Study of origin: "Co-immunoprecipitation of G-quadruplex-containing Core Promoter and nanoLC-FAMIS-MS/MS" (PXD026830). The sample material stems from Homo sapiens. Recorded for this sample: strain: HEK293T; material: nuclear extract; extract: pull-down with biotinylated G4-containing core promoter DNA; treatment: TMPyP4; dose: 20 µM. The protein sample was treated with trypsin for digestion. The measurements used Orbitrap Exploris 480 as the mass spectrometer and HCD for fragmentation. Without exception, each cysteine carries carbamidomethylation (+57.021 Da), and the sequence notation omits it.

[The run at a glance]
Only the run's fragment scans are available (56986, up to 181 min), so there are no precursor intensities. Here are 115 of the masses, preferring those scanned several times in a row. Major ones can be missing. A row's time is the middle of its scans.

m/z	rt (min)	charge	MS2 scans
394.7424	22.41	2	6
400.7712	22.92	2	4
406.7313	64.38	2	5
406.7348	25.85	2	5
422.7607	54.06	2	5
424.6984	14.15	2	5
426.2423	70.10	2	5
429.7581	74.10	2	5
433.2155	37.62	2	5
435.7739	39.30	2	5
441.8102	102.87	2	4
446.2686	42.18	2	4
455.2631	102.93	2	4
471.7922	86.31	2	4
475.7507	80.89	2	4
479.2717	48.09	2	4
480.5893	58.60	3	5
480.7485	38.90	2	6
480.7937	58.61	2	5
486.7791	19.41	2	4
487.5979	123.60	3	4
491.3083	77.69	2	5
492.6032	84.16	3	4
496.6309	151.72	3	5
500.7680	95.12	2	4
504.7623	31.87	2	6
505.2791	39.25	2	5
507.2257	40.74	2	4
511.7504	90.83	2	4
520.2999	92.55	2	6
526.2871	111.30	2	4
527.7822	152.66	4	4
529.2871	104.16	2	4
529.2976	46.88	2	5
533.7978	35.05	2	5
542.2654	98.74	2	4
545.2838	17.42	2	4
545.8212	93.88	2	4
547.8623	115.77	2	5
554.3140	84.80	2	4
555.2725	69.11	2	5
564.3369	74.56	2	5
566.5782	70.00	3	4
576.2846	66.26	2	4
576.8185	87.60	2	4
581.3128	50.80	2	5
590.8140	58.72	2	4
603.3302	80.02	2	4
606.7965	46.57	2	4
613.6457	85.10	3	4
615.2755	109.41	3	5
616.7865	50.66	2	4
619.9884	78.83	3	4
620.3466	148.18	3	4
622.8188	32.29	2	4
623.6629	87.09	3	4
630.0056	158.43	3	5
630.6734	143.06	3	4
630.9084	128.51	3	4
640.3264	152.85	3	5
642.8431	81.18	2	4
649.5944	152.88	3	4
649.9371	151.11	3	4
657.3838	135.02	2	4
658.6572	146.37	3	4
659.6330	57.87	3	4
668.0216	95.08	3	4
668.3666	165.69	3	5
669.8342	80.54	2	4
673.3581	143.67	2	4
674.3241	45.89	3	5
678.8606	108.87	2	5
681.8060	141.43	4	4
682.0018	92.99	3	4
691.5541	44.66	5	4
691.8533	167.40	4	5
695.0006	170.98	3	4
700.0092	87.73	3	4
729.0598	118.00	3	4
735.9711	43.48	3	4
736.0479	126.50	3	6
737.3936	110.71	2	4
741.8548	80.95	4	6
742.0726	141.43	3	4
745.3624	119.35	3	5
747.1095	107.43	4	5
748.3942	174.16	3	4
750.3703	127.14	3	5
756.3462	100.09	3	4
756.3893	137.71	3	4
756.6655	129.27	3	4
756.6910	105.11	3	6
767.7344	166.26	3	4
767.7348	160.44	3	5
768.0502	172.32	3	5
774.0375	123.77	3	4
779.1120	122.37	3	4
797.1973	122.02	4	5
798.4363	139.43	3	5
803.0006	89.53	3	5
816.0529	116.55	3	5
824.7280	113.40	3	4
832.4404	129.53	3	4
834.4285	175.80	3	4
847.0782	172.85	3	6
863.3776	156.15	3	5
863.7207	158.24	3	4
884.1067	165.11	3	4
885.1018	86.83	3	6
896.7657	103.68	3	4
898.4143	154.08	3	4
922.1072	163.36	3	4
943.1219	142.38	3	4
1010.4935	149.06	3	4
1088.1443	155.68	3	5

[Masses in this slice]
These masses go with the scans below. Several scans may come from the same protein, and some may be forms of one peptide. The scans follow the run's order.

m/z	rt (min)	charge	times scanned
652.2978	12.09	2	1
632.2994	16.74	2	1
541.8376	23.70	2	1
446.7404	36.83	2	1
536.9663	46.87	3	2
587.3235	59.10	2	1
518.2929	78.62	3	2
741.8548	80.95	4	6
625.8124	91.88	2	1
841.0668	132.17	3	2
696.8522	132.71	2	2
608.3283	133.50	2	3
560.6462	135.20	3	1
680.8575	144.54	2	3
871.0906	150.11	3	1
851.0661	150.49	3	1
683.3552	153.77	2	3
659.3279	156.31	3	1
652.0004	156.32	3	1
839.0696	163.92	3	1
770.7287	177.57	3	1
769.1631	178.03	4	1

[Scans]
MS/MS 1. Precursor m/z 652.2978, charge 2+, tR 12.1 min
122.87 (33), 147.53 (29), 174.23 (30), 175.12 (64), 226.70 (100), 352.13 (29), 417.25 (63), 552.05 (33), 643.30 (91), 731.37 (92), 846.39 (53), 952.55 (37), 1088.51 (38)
Possible sequences:
1) QSNQDAQDIER 99%
Protein: Tyrosine-protein phosphatase non-receptor type 13 (PTPN13, Q12923)
Peaks accounted for:
m/z 175.12: y1 +R
m/z 417.25: y3 +IE
m/z 731.37: y6 +AQD
m/z 846.39: y7 +D
m/z 1088.51: y9 +NQ
m/z 643.30: p-H2O++

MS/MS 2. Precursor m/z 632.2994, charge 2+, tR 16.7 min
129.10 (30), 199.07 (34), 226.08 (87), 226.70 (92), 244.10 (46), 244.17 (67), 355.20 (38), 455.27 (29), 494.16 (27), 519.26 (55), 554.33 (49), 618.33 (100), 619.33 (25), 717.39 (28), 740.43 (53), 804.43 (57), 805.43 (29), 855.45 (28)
Possible sequences:
1) ENTDSVVM[+15.9949]QPK 99%
Protein: CCAAT/enhancer-binding protein zeta (CEBPZ, Q03701)
Peaks accounted for:
m/z 244.17: y2 +PK
m/z 519.26: y4 +M[+15.9949]Q
m/z 618.33: y5 +V
m/z 804.43: y7 +SV
m/z 244.10: b2 +EN
m/z 129.10: y1-H2O
m/z 355.20: y3-NH3
m/z 455.27: y4-CH4SO
m/z 740.43: y7-CH4SO
m/z 226.08: b2-H2O

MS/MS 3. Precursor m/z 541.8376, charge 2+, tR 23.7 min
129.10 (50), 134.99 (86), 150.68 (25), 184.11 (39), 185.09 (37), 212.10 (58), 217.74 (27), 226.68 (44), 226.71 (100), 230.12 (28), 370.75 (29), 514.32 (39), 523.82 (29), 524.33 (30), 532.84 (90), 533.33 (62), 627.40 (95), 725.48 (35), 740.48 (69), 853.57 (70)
Possible sequences:
1) QTLLLRPGGK 90%
Protein: CCAAT/enhancer-binding protein zeta (CEBPZ, Q03701)
Peaks accounted for:
m/z 514.32: y5
m/z 627.40: y6 +L
m/z 740.48: y7 +L
m/z 370.75: y7++
m/z 853.57: y8 +L
m/z 230.12: b2 +QT
m/z 129.10: y1-H2O
m/z 212.10: b2-H2O
m/z 532.84: p-H2O++
m/z 533.33: p-NH3++

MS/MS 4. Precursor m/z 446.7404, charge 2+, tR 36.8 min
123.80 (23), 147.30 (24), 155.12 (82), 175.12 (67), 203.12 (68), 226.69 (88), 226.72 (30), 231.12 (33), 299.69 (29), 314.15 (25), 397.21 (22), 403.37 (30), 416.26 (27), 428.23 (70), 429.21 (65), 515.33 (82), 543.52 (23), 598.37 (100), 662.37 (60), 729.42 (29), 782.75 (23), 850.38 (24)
Possible sequences:
1) VMM[+15.9949]VALGR 99%
Protein: mRNA turnover protein 4 homolog (MRTO4, Q9UKD2)
Peaks accounted for:
m/z 175.12: y1 +R
m/z 416.26: y4 +ALG
m/z 515.33: y5 +V
m/z 662.37: y6 +M[+15.9949]
m/z 397.21: y7++ +M
m/z 231.12: b2 +VM
m/z 598.37: y6-CH4SO
m/z 203.12: a2

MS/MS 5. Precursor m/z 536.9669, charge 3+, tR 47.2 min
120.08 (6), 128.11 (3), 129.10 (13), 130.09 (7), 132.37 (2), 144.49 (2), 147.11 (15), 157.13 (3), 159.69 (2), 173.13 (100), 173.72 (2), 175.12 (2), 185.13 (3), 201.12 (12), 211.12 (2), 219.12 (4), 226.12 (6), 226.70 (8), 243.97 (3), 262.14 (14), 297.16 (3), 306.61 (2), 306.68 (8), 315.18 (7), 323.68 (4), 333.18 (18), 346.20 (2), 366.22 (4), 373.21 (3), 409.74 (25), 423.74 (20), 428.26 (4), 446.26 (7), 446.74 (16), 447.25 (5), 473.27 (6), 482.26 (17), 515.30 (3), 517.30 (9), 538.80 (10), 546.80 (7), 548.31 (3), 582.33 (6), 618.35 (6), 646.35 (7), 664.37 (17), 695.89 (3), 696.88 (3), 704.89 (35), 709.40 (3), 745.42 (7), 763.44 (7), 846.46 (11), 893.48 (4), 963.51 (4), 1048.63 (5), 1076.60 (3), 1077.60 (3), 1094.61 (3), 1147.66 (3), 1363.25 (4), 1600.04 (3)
Possible sequences:
1) SLGTRPPHVFAIADK 99%
Protein: Unconventional myosin-VI (MYO6, Q9UM54)
Peaks accounted for:
m/z 147.11: y1 +K
m/z 262.14: y2 +D
m/z 333.18: y3 +A
m/z 446.26: y4 +I
m/z 517.30: y5 +A
m/z 664.37: y6 +F
m/z 763.44: y7 +V
m/z 1094.61: y10 +PPH
m/z 704.89: y13++ +GTR
m/z 201.12: b2 +SL
m/z 515.30: b5 +GTR
m/z 306.68: b6++ +P
m/z 709.40: b7 +P
m/z 846.46: b8 +H
m/z 423.74: b8++
m/z 473.27: b9++ +V
m/z 546.80: b10++ +F
m/z 582.33: b11++ +A
m/z 129.10: y1-H2O
m/z 130.09: y1-NH3
m/z 646.35: y6-H2O
m/z 323.68: y6-H2O++
m/z 745.42: y7-H2O
m/z 373.21: y7-H2O++
m/z 1076.60: y10-H2O
m/z 538.80: y10-H2O++
m/z 695.89: y13-H2O++
m/z 346.20: b7-H2O++
m/z 173.13: a2
m/z 157.13: int(AI-CO)
m/z 185.13: int(AI)
m/z 219.12: int(FA)
m/z 315.18: int(GTR)
m/z 428.26: int(LGTR)
m/z 120.08: imm(F)
m/z 1077.60: y10-H2O 13C

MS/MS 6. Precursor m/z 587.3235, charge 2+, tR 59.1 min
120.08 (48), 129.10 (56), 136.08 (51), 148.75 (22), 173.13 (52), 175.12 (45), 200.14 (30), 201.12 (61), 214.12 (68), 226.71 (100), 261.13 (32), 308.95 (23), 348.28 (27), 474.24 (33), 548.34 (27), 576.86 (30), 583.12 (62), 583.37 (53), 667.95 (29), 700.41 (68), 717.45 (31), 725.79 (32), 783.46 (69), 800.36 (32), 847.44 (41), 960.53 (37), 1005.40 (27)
Possible sequences:
1) VNIM[+15.9949]LLNGQR 99%
Protein: Tyrosine-protein phosphatase non-receptor type 13 (PTPN13, Q12923)
Peaks accounted for:
m/z 175.12: y1 +R
m/z 847.44: y7
m/z 960.53: y8 +I
m/z 214.12: b2 +VN
m/z 474.24: b4 +IM[+15.9949]
m/z 700.41: b6 +LL

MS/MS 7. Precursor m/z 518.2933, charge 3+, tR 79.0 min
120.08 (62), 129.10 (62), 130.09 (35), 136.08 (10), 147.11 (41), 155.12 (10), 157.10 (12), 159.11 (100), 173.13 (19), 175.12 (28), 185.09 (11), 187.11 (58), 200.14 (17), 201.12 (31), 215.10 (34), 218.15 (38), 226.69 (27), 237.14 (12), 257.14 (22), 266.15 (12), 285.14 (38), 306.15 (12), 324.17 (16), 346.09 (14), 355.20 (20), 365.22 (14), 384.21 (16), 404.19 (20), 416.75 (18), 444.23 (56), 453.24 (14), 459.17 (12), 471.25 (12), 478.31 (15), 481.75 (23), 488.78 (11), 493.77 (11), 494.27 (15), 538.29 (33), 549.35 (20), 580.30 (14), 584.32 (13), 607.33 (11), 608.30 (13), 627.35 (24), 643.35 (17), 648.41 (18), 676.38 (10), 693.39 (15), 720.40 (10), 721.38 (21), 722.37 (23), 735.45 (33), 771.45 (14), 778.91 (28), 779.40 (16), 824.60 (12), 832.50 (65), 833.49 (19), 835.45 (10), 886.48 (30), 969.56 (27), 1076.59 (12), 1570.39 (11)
Possible sequences:
1) LSVHFHPSVALFAK 99%
Protein: CCAAT/enhancer-binding protein zeta (CEBPZ, Q03701)
Peaks accounted for:
m/z 147.11: y1 +K
m/z 218.15: y2 +A
m/z 365.22: y3 +F
m/z 478.31: y4 +L
m/z 549.35: y5 +A
m/z 648.41: y6 +V
m/z 735.45: y7 +S
m/z 832.50: y8 +P
m/z 416.75: y8++
m/z 969.56: y9 +H
m/z 627.35: y11++ +HF
m/z 720.40: y13++ +SV
m/z 201.12: b2 +LS
m/z 584.32: b5 +VHF
m/z 721.38: b6 +H
m/z 453.24: b8++ +PS
m/z 538.29: b10++ +VA
m/z 129.10: y1-H2O
m/z 130.09: y1-NH3
m/z 200.14: y2-H2O
m/z 493.77: b9-H2O++
m/z 173.13: a2
m/z 693.39: a6
m/z 157.10: int(PS-CO)
m/z 159.11: int(SV-CO)
m/z 185.09: int(PS)
m/z 187.11: int(SV)
m/z 237.14: int(VH)
m/z 257.14: int(HF-CO)
m/z 285.14: int(HF)
m/z 324.17: int(SVH)
m/z 355.20: int(PSVA)
m/z 384.21: int(VHF)
m/z 120.08: imm(F)

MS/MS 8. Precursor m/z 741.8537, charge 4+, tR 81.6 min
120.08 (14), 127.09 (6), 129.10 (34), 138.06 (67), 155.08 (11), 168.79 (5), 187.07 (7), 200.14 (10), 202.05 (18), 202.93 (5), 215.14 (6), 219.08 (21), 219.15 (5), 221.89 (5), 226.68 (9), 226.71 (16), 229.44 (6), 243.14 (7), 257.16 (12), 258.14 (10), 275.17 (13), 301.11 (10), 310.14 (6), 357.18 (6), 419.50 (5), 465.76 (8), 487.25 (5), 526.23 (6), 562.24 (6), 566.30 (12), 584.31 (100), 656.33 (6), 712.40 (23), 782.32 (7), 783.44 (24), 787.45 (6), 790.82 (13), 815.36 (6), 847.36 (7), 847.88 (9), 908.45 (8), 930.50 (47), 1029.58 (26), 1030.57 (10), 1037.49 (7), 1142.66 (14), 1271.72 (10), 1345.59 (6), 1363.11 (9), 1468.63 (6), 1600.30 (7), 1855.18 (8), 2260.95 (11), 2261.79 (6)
Possible sequences:
1) AM[+15.9949]EEM[+15.9949]NGKDLEGENIEIVFAKPPDQK 90%
Protein: Heterogeneous nuclear ribonucleoprotein Q (SYNCRIP, O60506)
Peaks accounted for:
m/z 275.17: y2 +QK
m/z 487.25: y4 +PD
m/z 584.31: y5 +P
m/z 712.40: y6 +K
m/z 783.44: y7 +A
m/z 930.50: y8 +F
m/z 465.76: y8++
m/z 1029.58: y9 +V
m/z 1142.66: y10 +I
m/z 1271.72: y11 +E
m/z 219.08: b2 +AM[+15.9949]
m/z 790.82: b14++
m/z 847.36: b15++ +I
m/z 129.10: y1-H2O
m/z 257.16: y2-H2O
m/z 258.14: y2-NH3
m/z 566.30: y5-H2O
m/z 155.08: b2-CH4SO
m/z 187.07: int(EG)
m/z 200.14: int(AK)
m/z 215.14: int(LE-CO)
m/z 243.14: int(LE)
m/z 301.11: int(GEN)
m/z 310.14: int(PPD)
m/z 357.18: int(ENI)
m/z 120.08: imm(F)

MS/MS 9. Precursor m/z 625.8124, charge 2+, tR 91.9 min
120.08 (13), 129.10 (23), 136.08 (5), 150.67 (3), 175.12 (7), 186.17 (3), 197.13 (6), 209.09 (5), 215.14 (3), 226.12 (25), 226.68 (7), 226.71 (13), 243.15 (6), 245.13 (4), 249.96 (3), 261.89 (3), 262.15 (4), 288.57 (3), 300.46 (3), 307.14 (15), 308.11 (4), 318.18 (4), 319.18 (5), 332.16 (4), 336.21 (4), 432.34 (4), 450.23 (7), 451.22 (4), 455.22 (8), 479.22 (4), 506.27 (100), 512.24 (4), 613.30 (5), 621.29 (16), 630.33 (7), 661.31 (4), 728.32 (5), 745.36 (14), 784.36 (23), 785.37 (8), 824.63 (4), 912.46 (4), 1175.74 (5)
Possible sequences:
1) [-17.0265]-QLNKYDPFSR 99%
Protein: CCAAT/enhancer-binding protein zeta (CEBPZ, Q03701)
Peaks accounted for:
m/z 175.12: y1 +R
m/z 262.15: y2 +S
m/z 506.27: y4 +PF
m/z 621.29: y5 +D
m/z 784.36: y6 +Y
m/z 912.46: y7 +K
m/z 630.33: b5
m/z 745.36: b6 +D
m/z 245.13: y2-NH3
m/z 450.23: b4-NH3
m/z 613.30: b5-NH3
m/z 728.32: b6-NH3
m/z 197.13: a2
m/z 243.15: int(NK)
m/z 120.08: imm(F)
m/z 136.08: imm(Y)

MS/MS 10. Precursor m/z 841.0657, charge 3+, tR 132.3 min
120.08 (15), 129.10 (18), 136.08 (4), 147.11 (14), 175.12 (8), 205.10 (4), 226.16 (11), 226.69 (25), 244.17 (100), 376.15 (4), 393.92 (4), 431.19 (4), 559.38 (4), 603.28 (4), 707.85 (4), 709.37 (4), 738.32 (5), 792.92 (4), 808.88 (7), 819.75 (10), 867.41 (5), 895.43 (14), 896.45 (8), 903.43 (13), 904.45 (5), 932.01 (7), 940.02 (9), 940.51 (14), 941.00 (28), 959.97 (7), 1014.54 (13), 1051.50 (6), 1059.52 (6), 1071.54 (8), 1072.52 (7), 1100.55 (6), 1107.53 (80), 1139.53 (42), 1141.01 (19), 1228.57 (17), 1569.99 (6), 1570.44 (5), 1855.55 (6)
Possible sequences:
1) IREYFGEFGEIEAIELPM[+15.9949]DPK + a sodium ion in place of a proton (+21.982 Da) (site open) 40%
Protein: Heterogeneous nuclear ribonucleoprotein A/B (HNRNPAB, Q99729), if the peptide is right
Peaks accounted for:
m/z 147.11: y1 +K
m/z 244.17: y2 +P
m/z 603.28: y5 +PM[+15.9949]D
m/z 709.37: b5
m/z 895.43: b7 +GE
m/z 1228.57: b10 +FGE
m/z 903.43: b15++
m/z 959.97: b16++ +L
m/z 1139.53: b19++ +PM[+15.9949]D
m/z 129.10: y1-H2O
m/z 226.16: y2-H2O
m/z 205.10: int(FG)
m/z 120.08: imm(F)
m/z 136.08: imm(Y)

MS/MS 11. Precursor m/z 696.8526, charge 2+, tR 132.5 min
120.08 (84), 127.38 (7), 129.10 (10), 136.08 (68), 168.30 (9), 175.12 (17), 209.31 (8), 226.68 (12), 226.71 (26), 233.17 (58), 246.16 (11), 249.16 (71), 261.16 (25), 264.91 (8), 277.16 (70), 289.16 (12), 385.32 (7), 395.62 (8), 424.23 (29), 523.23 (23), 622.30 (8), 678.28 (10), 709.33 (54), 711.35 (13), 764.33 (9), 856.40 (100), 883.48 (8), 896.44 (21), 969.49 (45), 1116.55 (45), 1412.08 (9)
Possible sequences:
1) YLFIFSVANM[+31.9898]R 85%
Protein: mRNA turnover protein 4 homolog (MRTO4, Q9UKD2)
Peaks accounted for:
m/z 175.12: y1 +R
m/z 523.23: y4 +ANM[+31.9898]
m/z 622.30: y5 +V
m/z 709.33: y6 +S
m/z 856.40: y7 +F
m/z 969.49: y8 +I
m/z 1116.55: y9 +F
m/z 277.16: b2 +YL
m/z 424.23: b3 +F
m/z 249.16: a2
m/z 233.17: int(LF-CO)
m/z 261.16: int(LF)
m/z 120.08: imm(F)
m/z 136.08: imm(Y)

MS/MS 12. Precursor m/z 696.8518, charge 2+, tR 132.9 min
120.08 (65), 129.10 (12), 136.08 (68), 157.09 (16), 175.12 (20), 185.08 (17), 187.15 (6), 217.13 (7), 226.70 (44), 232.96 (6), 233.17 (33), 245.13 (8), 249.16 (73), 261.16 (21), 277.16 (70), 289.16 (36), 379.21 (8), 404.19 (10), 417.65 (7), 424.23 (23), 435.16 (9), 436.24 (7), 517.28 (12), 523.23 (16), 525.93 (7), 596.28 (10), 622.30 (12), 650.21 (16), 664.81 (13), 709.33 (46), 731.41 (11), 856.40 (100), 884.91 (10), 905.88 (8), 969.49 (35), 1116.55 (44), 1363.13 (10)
The same precursor as scan 11 and at about the same time. Recurring here: that scan's b3, y1, y4, y5, y6, y7, y8 and y9.
Possible sequences:
1) YLFIFSVANM[+31.9898]R 85%
Protein: mRNA turnover protein 4 homolog (MRTO4, Q9UKD2)
Peaks accounted for:
m/z 175.12: y1 +R
m/z 523.23: y4 +ANM[+31.9898]
m/z 622.30: y5 +V
m/z 709.33: y6 +S
m/z 856.40: y7 +F
m/z 969.49: y8 +I
m/z 1116.55: y9 +F
m/z 277.16: b2 +YL
m/z 424.23: b3 +F
m/z 435.16: y3-NH3
m/z 249.16: a2
m/z 233.17: int(LF-CO)
m/z 261.16: int(LF)
m/z 120.08: imm(F)
m/z 136.08: imm(Y)

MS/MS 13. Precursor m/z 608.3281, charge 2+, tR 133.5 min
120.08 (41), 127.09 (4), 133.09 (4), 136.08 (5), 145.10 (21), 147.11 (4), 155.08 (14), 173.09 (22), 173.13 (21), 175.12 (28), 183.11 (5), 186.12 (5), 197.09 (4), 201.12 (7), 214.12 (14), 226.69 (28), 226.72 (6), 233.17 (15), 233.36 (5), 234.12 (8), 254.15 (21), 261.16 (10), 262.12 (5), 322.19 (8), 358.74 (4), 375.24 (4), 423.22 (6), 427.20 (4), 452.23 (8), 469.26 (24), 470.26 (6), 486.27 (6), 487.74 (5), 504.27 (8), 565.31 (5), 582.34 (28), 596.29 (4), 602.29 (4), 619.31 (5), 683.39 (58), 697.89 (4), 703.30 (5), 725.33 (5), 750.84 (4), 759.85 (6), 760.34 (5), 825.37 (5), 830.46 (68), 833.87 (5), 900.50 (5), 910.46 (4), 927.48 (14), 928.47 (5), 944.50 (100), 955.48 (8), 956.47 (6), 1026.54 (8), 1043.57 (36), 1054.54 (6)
Possible sequences:
1) ATVNFTLFFR 99%
Protein: Tyrosine-protein phosphatase non-receptor type 13 (PTPN13, Q12923)
Peaks accounted for:
m/z 175.12: y1 +R
m/z 322.19: y2 +F
m/z 469.26: y3 +F
m/z 582.34: y4 +L
m/z 683.39: y5 +T
m/z 830.46: y6 +F
m/z 944.50: y7 +N
m/z 1043.57: y8 +V
m/z 173.09: b2 +AT
m/z 452.23: y3-NH3
m/z 565.31: y4-NH3
m/z 927.48: y7-NH3
m/z 1026.54: y8-NH3
m/z 155.08: b2-H2O
m/z 254.15: b3-H2O
m/z 145.10: a2
m/z 173.13: int(TV-CO)
m/z 183.11: int(TV-H2O)
m/z 186.12: int(VN-CO)
m/z 201.12: int(TV)
m/z 214.12: int(VN)
m/z 233.17: int(LF-CO)
m/z 234.12: int(NF-CO)
m/z 261.16: int(LF)
m/z 262.12: int(NF)
m/z 120.08: imm(F)

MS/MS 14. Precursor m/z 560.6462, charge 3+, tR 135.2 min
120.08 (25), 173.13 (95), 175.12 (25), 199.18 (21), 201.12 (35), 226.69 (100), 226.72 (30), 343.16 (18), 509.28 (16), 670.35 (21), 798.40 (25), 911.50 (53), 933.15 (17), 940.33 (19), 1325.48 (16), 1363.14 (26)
Possible sequences:
1) SILLDNIIQHMNLR 90%
Protein: E3 SUMO-protein ligase KIAA1586 (KIAA1586, Q9HCI6)
Peaks accounted for:
m/z 175.12: y1 +R
m/z 670.35: y5
m/z 798.40: y6 +Q
m/z 911.50: y7 +I
m/z 201.12: b2 +SI
m/z 173.13: a2

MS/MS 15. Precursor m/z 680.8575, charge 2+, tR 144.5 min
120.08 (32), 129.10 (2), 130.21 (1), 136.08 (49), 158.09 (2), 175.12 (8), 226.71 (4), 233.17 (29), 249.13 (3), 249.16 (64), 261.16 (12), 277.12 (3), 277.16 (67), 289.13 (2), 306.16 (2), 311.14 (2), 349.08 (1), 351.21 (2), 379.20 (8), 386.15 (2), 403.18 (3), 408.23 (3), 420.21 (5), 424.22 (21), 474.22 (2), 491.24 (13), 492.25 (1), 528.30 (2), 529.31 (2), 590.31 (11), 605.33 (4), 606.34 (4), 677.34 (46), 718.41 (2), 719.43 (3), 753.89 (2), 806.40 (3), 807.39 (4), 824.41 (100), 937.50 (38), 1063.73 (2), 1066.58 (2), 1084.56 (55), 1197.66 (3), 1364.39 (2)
Against scan 12, the neutral mass is about 31.99 Da lighter. Shared peaks include scan 12's b2, b3 and y1. Shifted by that mass: scan 12's y4 to 491.24, y5 to 590.31, y6 to 677.34, y7 to 824.41, y8 to 937.50.
Possible sequences:
1) YLFIFSVANMR 99%
Protein: mRNA turnover protein 4 homolog (MRTO4, Q9UKD2)
Peaks accounted for:
m/z 175.12: y1 +R
m/z 306.16: y2 +M
m/z 420.21: y3 +N
m/z 491.24: y4 +A
m/z 590.31: y5 +V
m/z 677.34: y6 +S
m/z 824.41: y7 +F
m/z 937.50: y8 +I
m/z 1084.56: y9 +F
m/z 277.16: b2 +YL
m/z 424.22: b3 +F
m/z 158.09: y1-NH3
m/z 289.13: y2-NH3
m/z 403.18: y3-NH3
m/z 474.22: y4-NH3
m/z 806.40: y7-H2O
m/z 249.16: a2
m/z 233.17: int(LF-CO)
m/z 261.16: int(LF)
m/z 408.23: int(FIF)
m/z 120.08: imm(F)
m/z 136.08: imm(Y)

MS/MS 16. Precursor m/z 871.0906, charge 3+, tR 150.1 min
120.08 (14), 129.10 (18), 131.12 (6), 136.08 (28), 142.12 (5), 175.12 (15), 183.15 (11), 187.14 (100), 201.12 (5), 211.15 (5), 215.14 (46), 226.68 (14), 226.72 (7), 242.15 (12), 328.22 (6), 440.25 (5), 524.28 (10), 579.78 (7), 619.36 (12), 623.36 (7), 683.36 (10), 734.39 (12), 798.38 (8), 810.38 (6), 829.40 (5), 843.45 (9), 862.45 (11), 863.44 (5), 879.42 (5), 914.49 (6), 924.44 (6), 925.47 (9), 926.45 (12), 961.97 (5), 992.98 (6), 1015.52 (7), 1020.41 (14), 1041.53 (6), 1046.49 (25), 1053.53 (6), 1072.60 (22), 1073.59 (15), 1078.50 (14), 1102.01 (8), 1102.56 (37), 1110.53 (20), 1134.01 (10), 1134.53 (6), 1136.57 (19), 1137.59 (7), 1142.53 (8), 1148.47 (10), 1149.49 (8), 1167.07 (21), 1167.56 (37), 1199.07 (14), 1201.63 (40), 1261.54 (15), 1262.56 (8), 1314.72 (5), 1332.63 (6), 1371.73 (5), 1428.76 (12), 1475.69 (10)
Possible sequences: unidentified

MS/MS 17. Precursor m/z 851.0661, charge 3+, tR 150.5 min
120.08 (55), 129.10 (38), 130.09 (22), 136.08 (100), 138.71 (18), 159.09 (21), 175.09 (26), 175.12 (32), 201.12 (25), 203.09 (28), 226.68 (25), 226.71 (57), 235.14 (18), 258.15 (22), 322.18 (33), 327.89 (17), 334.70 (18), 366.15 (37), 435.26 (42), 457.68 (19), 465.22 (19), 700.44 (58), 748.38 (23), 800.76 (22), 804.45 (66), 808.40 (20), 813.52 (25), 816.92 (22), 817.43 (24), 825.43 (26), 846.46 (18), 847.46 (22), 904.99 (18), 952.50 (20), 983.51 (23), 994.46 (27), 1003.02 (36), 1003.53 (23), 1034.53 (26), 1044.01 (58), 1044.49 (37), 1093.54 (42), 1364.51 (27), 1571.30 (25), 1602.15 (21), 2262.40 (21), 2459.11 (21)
Possible sequences:
1) MAYVVDLDDEYADTDIPTTLIR + a sodium ion in place of a proton (+21.982 Da) (site open) 40%
Protein: Protein Red (IK, Q13123), if the peptide is right
Peaks accounted for:
m/z 175.12: y1 +R
m/z 700.44: y6
m/z 813.52: y7 +I
m/z 994.46: y17++
m/z 1044.01: y18++ +V
m/z 1093.54: y19++ +V
m/z 203.09: b2 +MA
m/z 366.15: b3 +Y
m/z 465.22: b4 +V
m/z 175.09: a2
m/z 136.08: imm(Y)

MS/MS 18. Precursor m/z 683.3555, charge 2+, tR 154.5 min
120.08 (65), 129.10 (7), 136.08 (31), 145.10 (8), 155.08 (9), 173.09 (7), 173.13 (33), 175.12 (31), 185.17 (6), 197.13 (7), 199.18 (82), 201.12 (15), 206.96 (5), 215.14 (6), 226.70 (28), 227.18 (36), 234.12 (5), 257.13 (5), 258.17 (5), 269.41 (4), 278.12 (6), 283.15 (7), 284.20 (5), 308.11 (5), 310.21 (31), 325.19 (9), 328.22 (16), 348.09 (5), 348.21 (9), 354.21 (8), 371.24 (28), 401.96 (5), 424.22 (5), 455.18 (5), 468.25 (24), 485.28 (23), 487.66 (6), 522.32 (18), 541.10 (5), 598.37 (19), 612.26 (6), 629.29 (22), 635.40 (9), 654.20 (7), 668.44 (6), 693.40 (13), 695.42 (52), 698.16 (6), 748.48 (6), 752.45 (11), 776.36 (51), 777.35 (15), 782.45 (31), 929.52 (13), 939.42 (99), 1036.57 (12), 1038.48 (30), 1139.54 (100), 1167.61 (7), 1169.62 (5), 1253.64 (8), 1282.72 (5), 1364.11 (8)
Possible sequences:
1) LITVYFCFFR 99%
Protein: CCAAT/enhancer-binding protein zeta (CEBPZ, Q03701)
Peaks accounted for:
m/z 175.12: y1 +R
m/z 629.29: y4 +CFF
m/z 776.36: y5 +F
m/z 939.42: y6 +Y
m/z 1038.48: y7 +V
m/z 1139.54: y8 +T
m/z 227.18: b2 +LI
m/z 328.22: b3 +T
m/z 612.26: y4-NH3
m/z 310.21: b3-H2O
m/z 199.18: a2
m/z 173.13: int(TV-CO)
m/z 197.13: int(IT-H2O)
m/z 201.12: int(TV)
m/z 215.14: int(IT)
m/z 308.11: int(FC)
m/z 120.08: imm(F)
m/z 136.08: imm(Y)

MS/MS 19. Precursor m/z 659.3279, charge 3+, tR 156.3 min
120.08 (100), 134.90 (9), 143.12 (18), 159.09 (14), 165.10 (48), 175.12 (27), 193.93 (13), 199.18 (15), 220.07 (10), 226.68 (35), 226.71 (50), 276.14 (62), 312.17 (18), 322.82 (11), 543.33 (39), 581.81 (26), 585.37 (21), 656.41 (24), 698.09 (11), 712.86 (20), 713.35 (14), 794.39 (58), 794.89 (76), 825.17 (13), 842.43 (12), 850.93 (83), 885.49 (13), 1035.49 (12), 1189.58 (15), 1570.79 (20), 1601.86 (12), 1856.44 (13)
Possible sequences:
1) FQIYFDNCPLLTIPGR + a sodium ion in place of a proton (+21.982 Da) (site open) 40%
Protein: ATP-dependent RNA helicase DHX15 (DHX15, O43143), if the peptide is right
Peaks accounted for:
m/z 175.12: y1 +R
m/z 165.10: y3++ +PG
m/z 543.33: y5 +TI
m/z 656.41: y6 +L
m/z 712.86: y12++
m/z 794.39: y13++ +Y
m/z 850.93: y14++ +I
m/z 276.14: b2 +FQ
m/z 312.17: y3-NH3
m/z 842.43: y14-NH3++
m/z 120.08: imm(F)
m/z 794.89: y13++ 13C

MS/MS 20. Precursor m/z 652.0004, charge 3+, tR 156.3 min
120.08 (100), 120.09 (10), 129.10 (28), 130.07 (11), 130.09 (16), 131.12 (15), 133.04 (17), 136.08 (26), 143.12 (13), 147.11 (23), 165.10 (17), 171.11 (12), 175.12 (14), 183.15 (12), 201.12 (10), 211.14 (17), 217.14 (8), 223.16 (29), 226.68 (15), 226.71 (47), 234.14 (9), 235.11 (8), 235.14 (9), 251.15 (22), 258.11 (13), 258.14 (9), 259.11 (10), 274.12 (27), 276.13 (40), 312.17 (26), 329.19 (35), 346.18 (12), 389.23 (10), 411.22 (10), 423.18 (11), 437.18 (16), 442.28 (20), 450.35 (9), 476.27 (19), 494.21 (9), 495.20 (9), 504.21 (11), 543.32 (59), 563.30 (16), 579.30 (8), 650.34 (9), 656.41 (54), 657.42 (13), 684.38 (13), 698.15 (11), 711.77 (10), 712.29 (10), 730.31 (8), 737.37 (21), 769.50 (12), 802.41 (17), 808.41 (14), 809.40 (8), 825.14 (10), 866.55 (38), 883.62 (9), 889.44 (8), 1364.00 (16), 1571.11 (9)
Possible sequences:
1) FQIYFDNCPLLTIPGR 99%
Protein: ATP-dependent RNA helicase DHX15 (DHX15, O43143)
Peaks accounted for:
m/z 175.12: y1 +R
m/z 329.19: y3 +PG
m/z 165.10: y3++
m/z 442.28: y4 +I
m/z 543.32: y5 +T
m/z 656.41: y6 +L
m/z 769.50: y7 +L
m/z 866.55: y8 +P
m/z 276.13: b2 +FQ
m/z 312.17: y3-NH3
m/z 259.11: b2-NH3
m/z 120.08: imm(F)
m/z 133.04: imm(C(cam))
m/z 136.08: imm(Y)

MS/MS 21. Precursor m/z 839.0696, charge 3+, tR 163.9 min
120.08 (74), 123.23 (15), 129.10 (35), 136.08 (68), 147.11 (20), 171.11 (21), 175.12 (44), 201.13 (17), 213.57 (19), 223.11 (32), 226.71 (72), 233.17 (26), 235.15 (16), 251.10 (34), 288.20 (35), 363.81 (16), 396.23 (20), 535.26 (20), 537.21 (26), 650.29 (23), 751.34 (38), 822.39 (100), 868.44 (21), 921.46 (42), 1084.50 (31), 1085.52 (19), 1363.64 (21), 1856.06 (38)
Possible sequences:
1) SYVQGVTWDPLGQYVATLSCDR 90%
Protein: Chromatin assembly factor 1 subunit B (CHAF1B, Q13112)
Peaks accounted for:
m/z 175.12: y1 +R
m/z 537.21: y4 +SCD
m/z 650.29: y5 +L
m/z 751.34: y6 +T
m/z 822.39: y7 +A
m/z 1084.50: y9 +YV
m/z 251.10: b2 +SY
m/z 535.26: b5 +VQG
m/z 921.46: b8 +VTW
m/z 223.11: a2
m/z 171.11: int(LG)
m/z 201.13: int(VT)
m/z 396.23: int(PLGQ)
m/z 136.08: imm(Y)

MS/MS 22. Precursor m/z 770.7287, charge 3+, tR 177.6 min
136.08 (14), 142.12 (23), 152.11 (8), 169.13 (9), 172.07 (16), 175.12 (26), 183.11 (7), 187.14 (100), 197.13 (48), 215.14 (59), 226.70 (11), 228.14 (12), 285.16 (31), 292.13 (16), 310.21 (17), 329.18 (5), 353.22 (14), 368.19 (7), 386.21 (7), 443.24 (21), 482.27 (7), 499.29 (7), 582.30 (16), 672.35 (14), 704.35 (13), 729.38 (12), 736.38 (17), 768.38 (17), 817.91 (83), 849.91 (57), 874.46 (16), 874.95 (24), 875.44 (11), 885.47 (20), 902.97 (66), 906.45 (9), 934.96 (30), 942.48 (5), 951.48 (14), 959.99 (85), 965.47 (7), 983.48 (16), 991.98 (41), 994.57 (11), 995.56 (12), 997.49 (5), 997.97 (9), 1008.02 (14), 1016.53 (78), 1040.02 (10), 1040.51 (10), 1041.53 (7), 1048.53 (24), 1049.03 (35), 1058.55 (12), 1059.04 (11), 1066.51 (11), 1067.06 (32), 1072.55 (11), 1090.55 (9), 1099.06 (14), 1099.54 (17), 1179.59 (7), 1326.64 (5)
Possible sequences:
1) ITLNGIYQFIM[+15.9949]DRFPFYR 99%
Protein: Forkhead box protein C1 (FOXC1, Q12948) (or a close relative)
Peaks accounted for:
m/z 175.12: y1 +R
m/z 582.30: y4 +PFY
m/z 729.38: y5 +F
m/z 885.47: y6 +R
m/z 443.24: y6++
m/z 704.35: y10++
m/z 768.38: y11++ +Q
m/z 849.91: y12++ +Y
m/z 906.45: y13++ +I
m/z 934.96: y14++ +G
m/z 991.98: y15++ +N
m/z 1048.53: y16++ +L
m/z 1099.06: y17++ +T
m/z 215.14: b2 +IT
m/z 499.29: b5 +LNG
m/z 983.48: y7-NH3
m/z 672.35: y10-CH4SO++
m/z 736.38: y11-CH4SO++
m/z 817.91: y12-CH4SO++
m/z 874.46: y13-CH4SO++
m/z 902.97: y14-CH4SO++
m/z 959.99: y15-CH4SO++
m/z 1016.53: y16-CH4SO++
m/z 1040.02: y16-NH3++
m/z 1090.55: y17-NH3++
m/z 197.13: b2-H2O
m/z 310.21: b3-H2O
m/z 482.27: b5-NH3
m/z 187.14: a2
m/z 172.07: int(NG)
m/z 228.14: int(LN)
m/z 285.16: int(LNG)
m/z 292.13: int(YQ)
m/z 329.18: int(TLN)
m/z 386.21: int(TLNG)
m/z 136.08: imm(Y)
m/z 874.95: y13-CH4SO++ 13C
m/z 1049.03: y16++ 13C

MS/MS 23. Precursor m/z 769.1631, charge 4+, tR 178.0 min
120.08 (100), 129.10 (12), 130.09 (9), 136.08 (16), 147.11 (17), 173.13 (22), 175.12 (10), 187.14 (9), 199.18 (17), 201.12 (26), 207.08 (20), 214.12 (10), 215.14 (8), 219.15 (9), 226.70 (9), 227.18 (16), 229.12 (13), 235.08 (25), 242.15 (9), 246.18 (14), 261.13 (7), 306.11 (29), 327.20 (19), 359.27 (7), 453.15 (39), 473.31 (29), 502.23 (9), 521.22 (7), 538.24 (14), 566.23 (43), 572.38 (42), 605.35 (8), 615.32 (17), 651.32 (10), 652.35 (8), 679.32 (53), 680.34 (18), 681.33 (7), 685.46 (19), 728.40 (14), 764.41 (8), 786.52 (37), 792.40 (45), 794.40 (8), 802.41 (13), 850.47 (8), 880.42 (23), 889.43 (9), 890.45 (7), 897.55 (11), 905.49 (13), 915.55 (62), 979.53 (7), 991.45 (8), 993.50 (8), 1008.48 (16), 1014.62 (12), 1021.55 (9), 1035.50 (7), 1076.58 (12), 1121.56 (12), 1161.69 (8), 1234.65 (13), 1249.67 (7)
Possible sequences:
1) M[+31.9898]AAM[+15.9949]ILLIQDDAVHTLQFVETLVNLVK 90%
Protein: CCAAT/enhancer-binding protein zeta (CEBPZ, Q03701)
Peaks accounted for:
m/z 147.11: y1 +K
m/z 246.18: y2 +V
m/z 359.27: y3 +L
m/z 473.31: y4 +N
m/z 572.38: y5 +V
m/z 685.46: y6 +L
m/z 786.52: y7 +T
m/z 915.55: y8 +E
m/z 1014.62: y9 +V
m/z 1161.69: y10 +F
m/z 728.40: y26++++
m/z 235.08: b2 +M[+31.9898]A
m/z 306.11: b3 +A
m/z 453.15: b4 +M[+15.9949]
m/z 566.23: b5 +I
m/z 679.32: b6 +L
m/z 792.40: b7 +L
m/z 905.49: b8 +I
m/z 129.10: y1-H2O
m/z 130.09: y1-NH3
m/z 897.55: y8-H2O
m/z 1076.58: y19-NH3++
m/z 615.32: b6-CH4SO
m/z 207.08: a2
m/z 538.24: a5
m/z 651.32: a6
m/z 764.41: a7
m/z 187.14: int(TL-CO)
m/z 199.18: int(IL-CO)
m/z 201.12: int(VE-CO)
m/z 214.12: int(VN)
m/z 215.14: int(TL)
m/z 227.18: int(IL)
m/z 229.12: int(VE)
m/z 242.15: int(IQ)
m/z 261.13: int(M[+15.9949]I)
m/z 327.20: int(LVN)
m/z 120.08: imm(F)

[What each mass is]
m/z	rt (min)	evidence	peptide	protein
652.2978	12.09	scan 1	QSNQDAQDIER	PTPN13
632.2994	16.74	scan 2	ENTDSVVM[+15.9949]QPK	CEBPZ
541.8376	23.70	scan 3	QTLLLRPGGK	CEBPZ
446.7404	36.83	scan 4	VMM[+15.9949]VALGR	MRTO4
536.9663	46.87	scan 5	SLGTRPPHVFAIADK	MYO6
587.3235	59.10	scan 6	VNIM[+15.9949]LLNGQR	PTPN13
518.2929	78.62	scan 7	LSVHFHPSVALFAK	CEBPZ
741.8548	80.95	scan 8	AM[+15.9949]EEM[+15.9949]NGKDLEGENIEIVFAKPPDQK	SYNCRIP
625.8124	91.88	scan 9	[-17.0265]-QLNKYDPFSR	CEBPZ
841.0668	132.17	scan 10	IREYFGEFGEIEAIELPM[+15.9949]DPK with a sodium ion in place of a proton (+21.982 Da); the site is not settled (only a guess)	HNRNPAB, if the peptide is right
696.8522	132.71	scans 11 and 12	YLFIFSVANM[+31.9898]R	MRTO4
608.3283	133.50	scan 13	ATVNFTLFFR	PTPN13
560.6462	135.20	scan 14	SILLDNIIQHMNLR	KIAA1586
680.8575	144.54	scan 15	YLFIFSVANMR	MRTO4
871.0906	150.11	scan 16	no label	-
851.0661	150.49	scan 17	MAYVVDLDDEYADTDIPTTLIR with a sodium ion in place of a proton (+21.982 Da) (unlocalised) (only a guess)	IK, if the peptide is right
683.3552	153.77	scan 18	LITVYFCFFR	CEBPZ
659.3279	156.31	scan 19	FQIYFDNCPLLTIPGR, carrying a sodium ion in place of a proton (+21.982 Da) at an undetermined site (only a guess)	DHX15, if the peptide is right
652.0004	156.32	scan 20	FQIYFDNCPLLTIPGR	DHX15
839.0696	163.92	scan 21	SYVQGVTWDPLGQYVATLSCDR	CHAF1B
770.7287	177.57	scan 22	ITLNGIYQFIM[+15.9949]DRFPFYR	FOXC1 (or a close relative)
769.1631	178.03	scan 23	M[+31.9898]AAM[+15.9949]ILLIQDDAVHTLQFVETLVNLVK	CEBPZ

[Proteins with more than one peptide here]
- Scans 1, 6 and 13: 3 peptides of Tyrosine-protein phosphatase non-receptor type 13 (PTPN13, Q12923). These scans cover residues 574-583, 650-659 and 875-885 of its 2485 residues.
- Scans 2, 3, 7, 9, 18 and 23: 6 peptides of CCAAT/enhancer-binding protein zeta (CEBPZ, Q03701). These scans cover residues 173-182, 248-274, 461-470, 692-701, 719-732 and 771-781 of its 1054 residues.
- Scans 4, 11, 12 and 15: 2 peptides of mRNA turnover protein 4 homolog (MRTO4, Q9UKD2). These scans cover residues 39-49 and 72-79 of its 239 residues.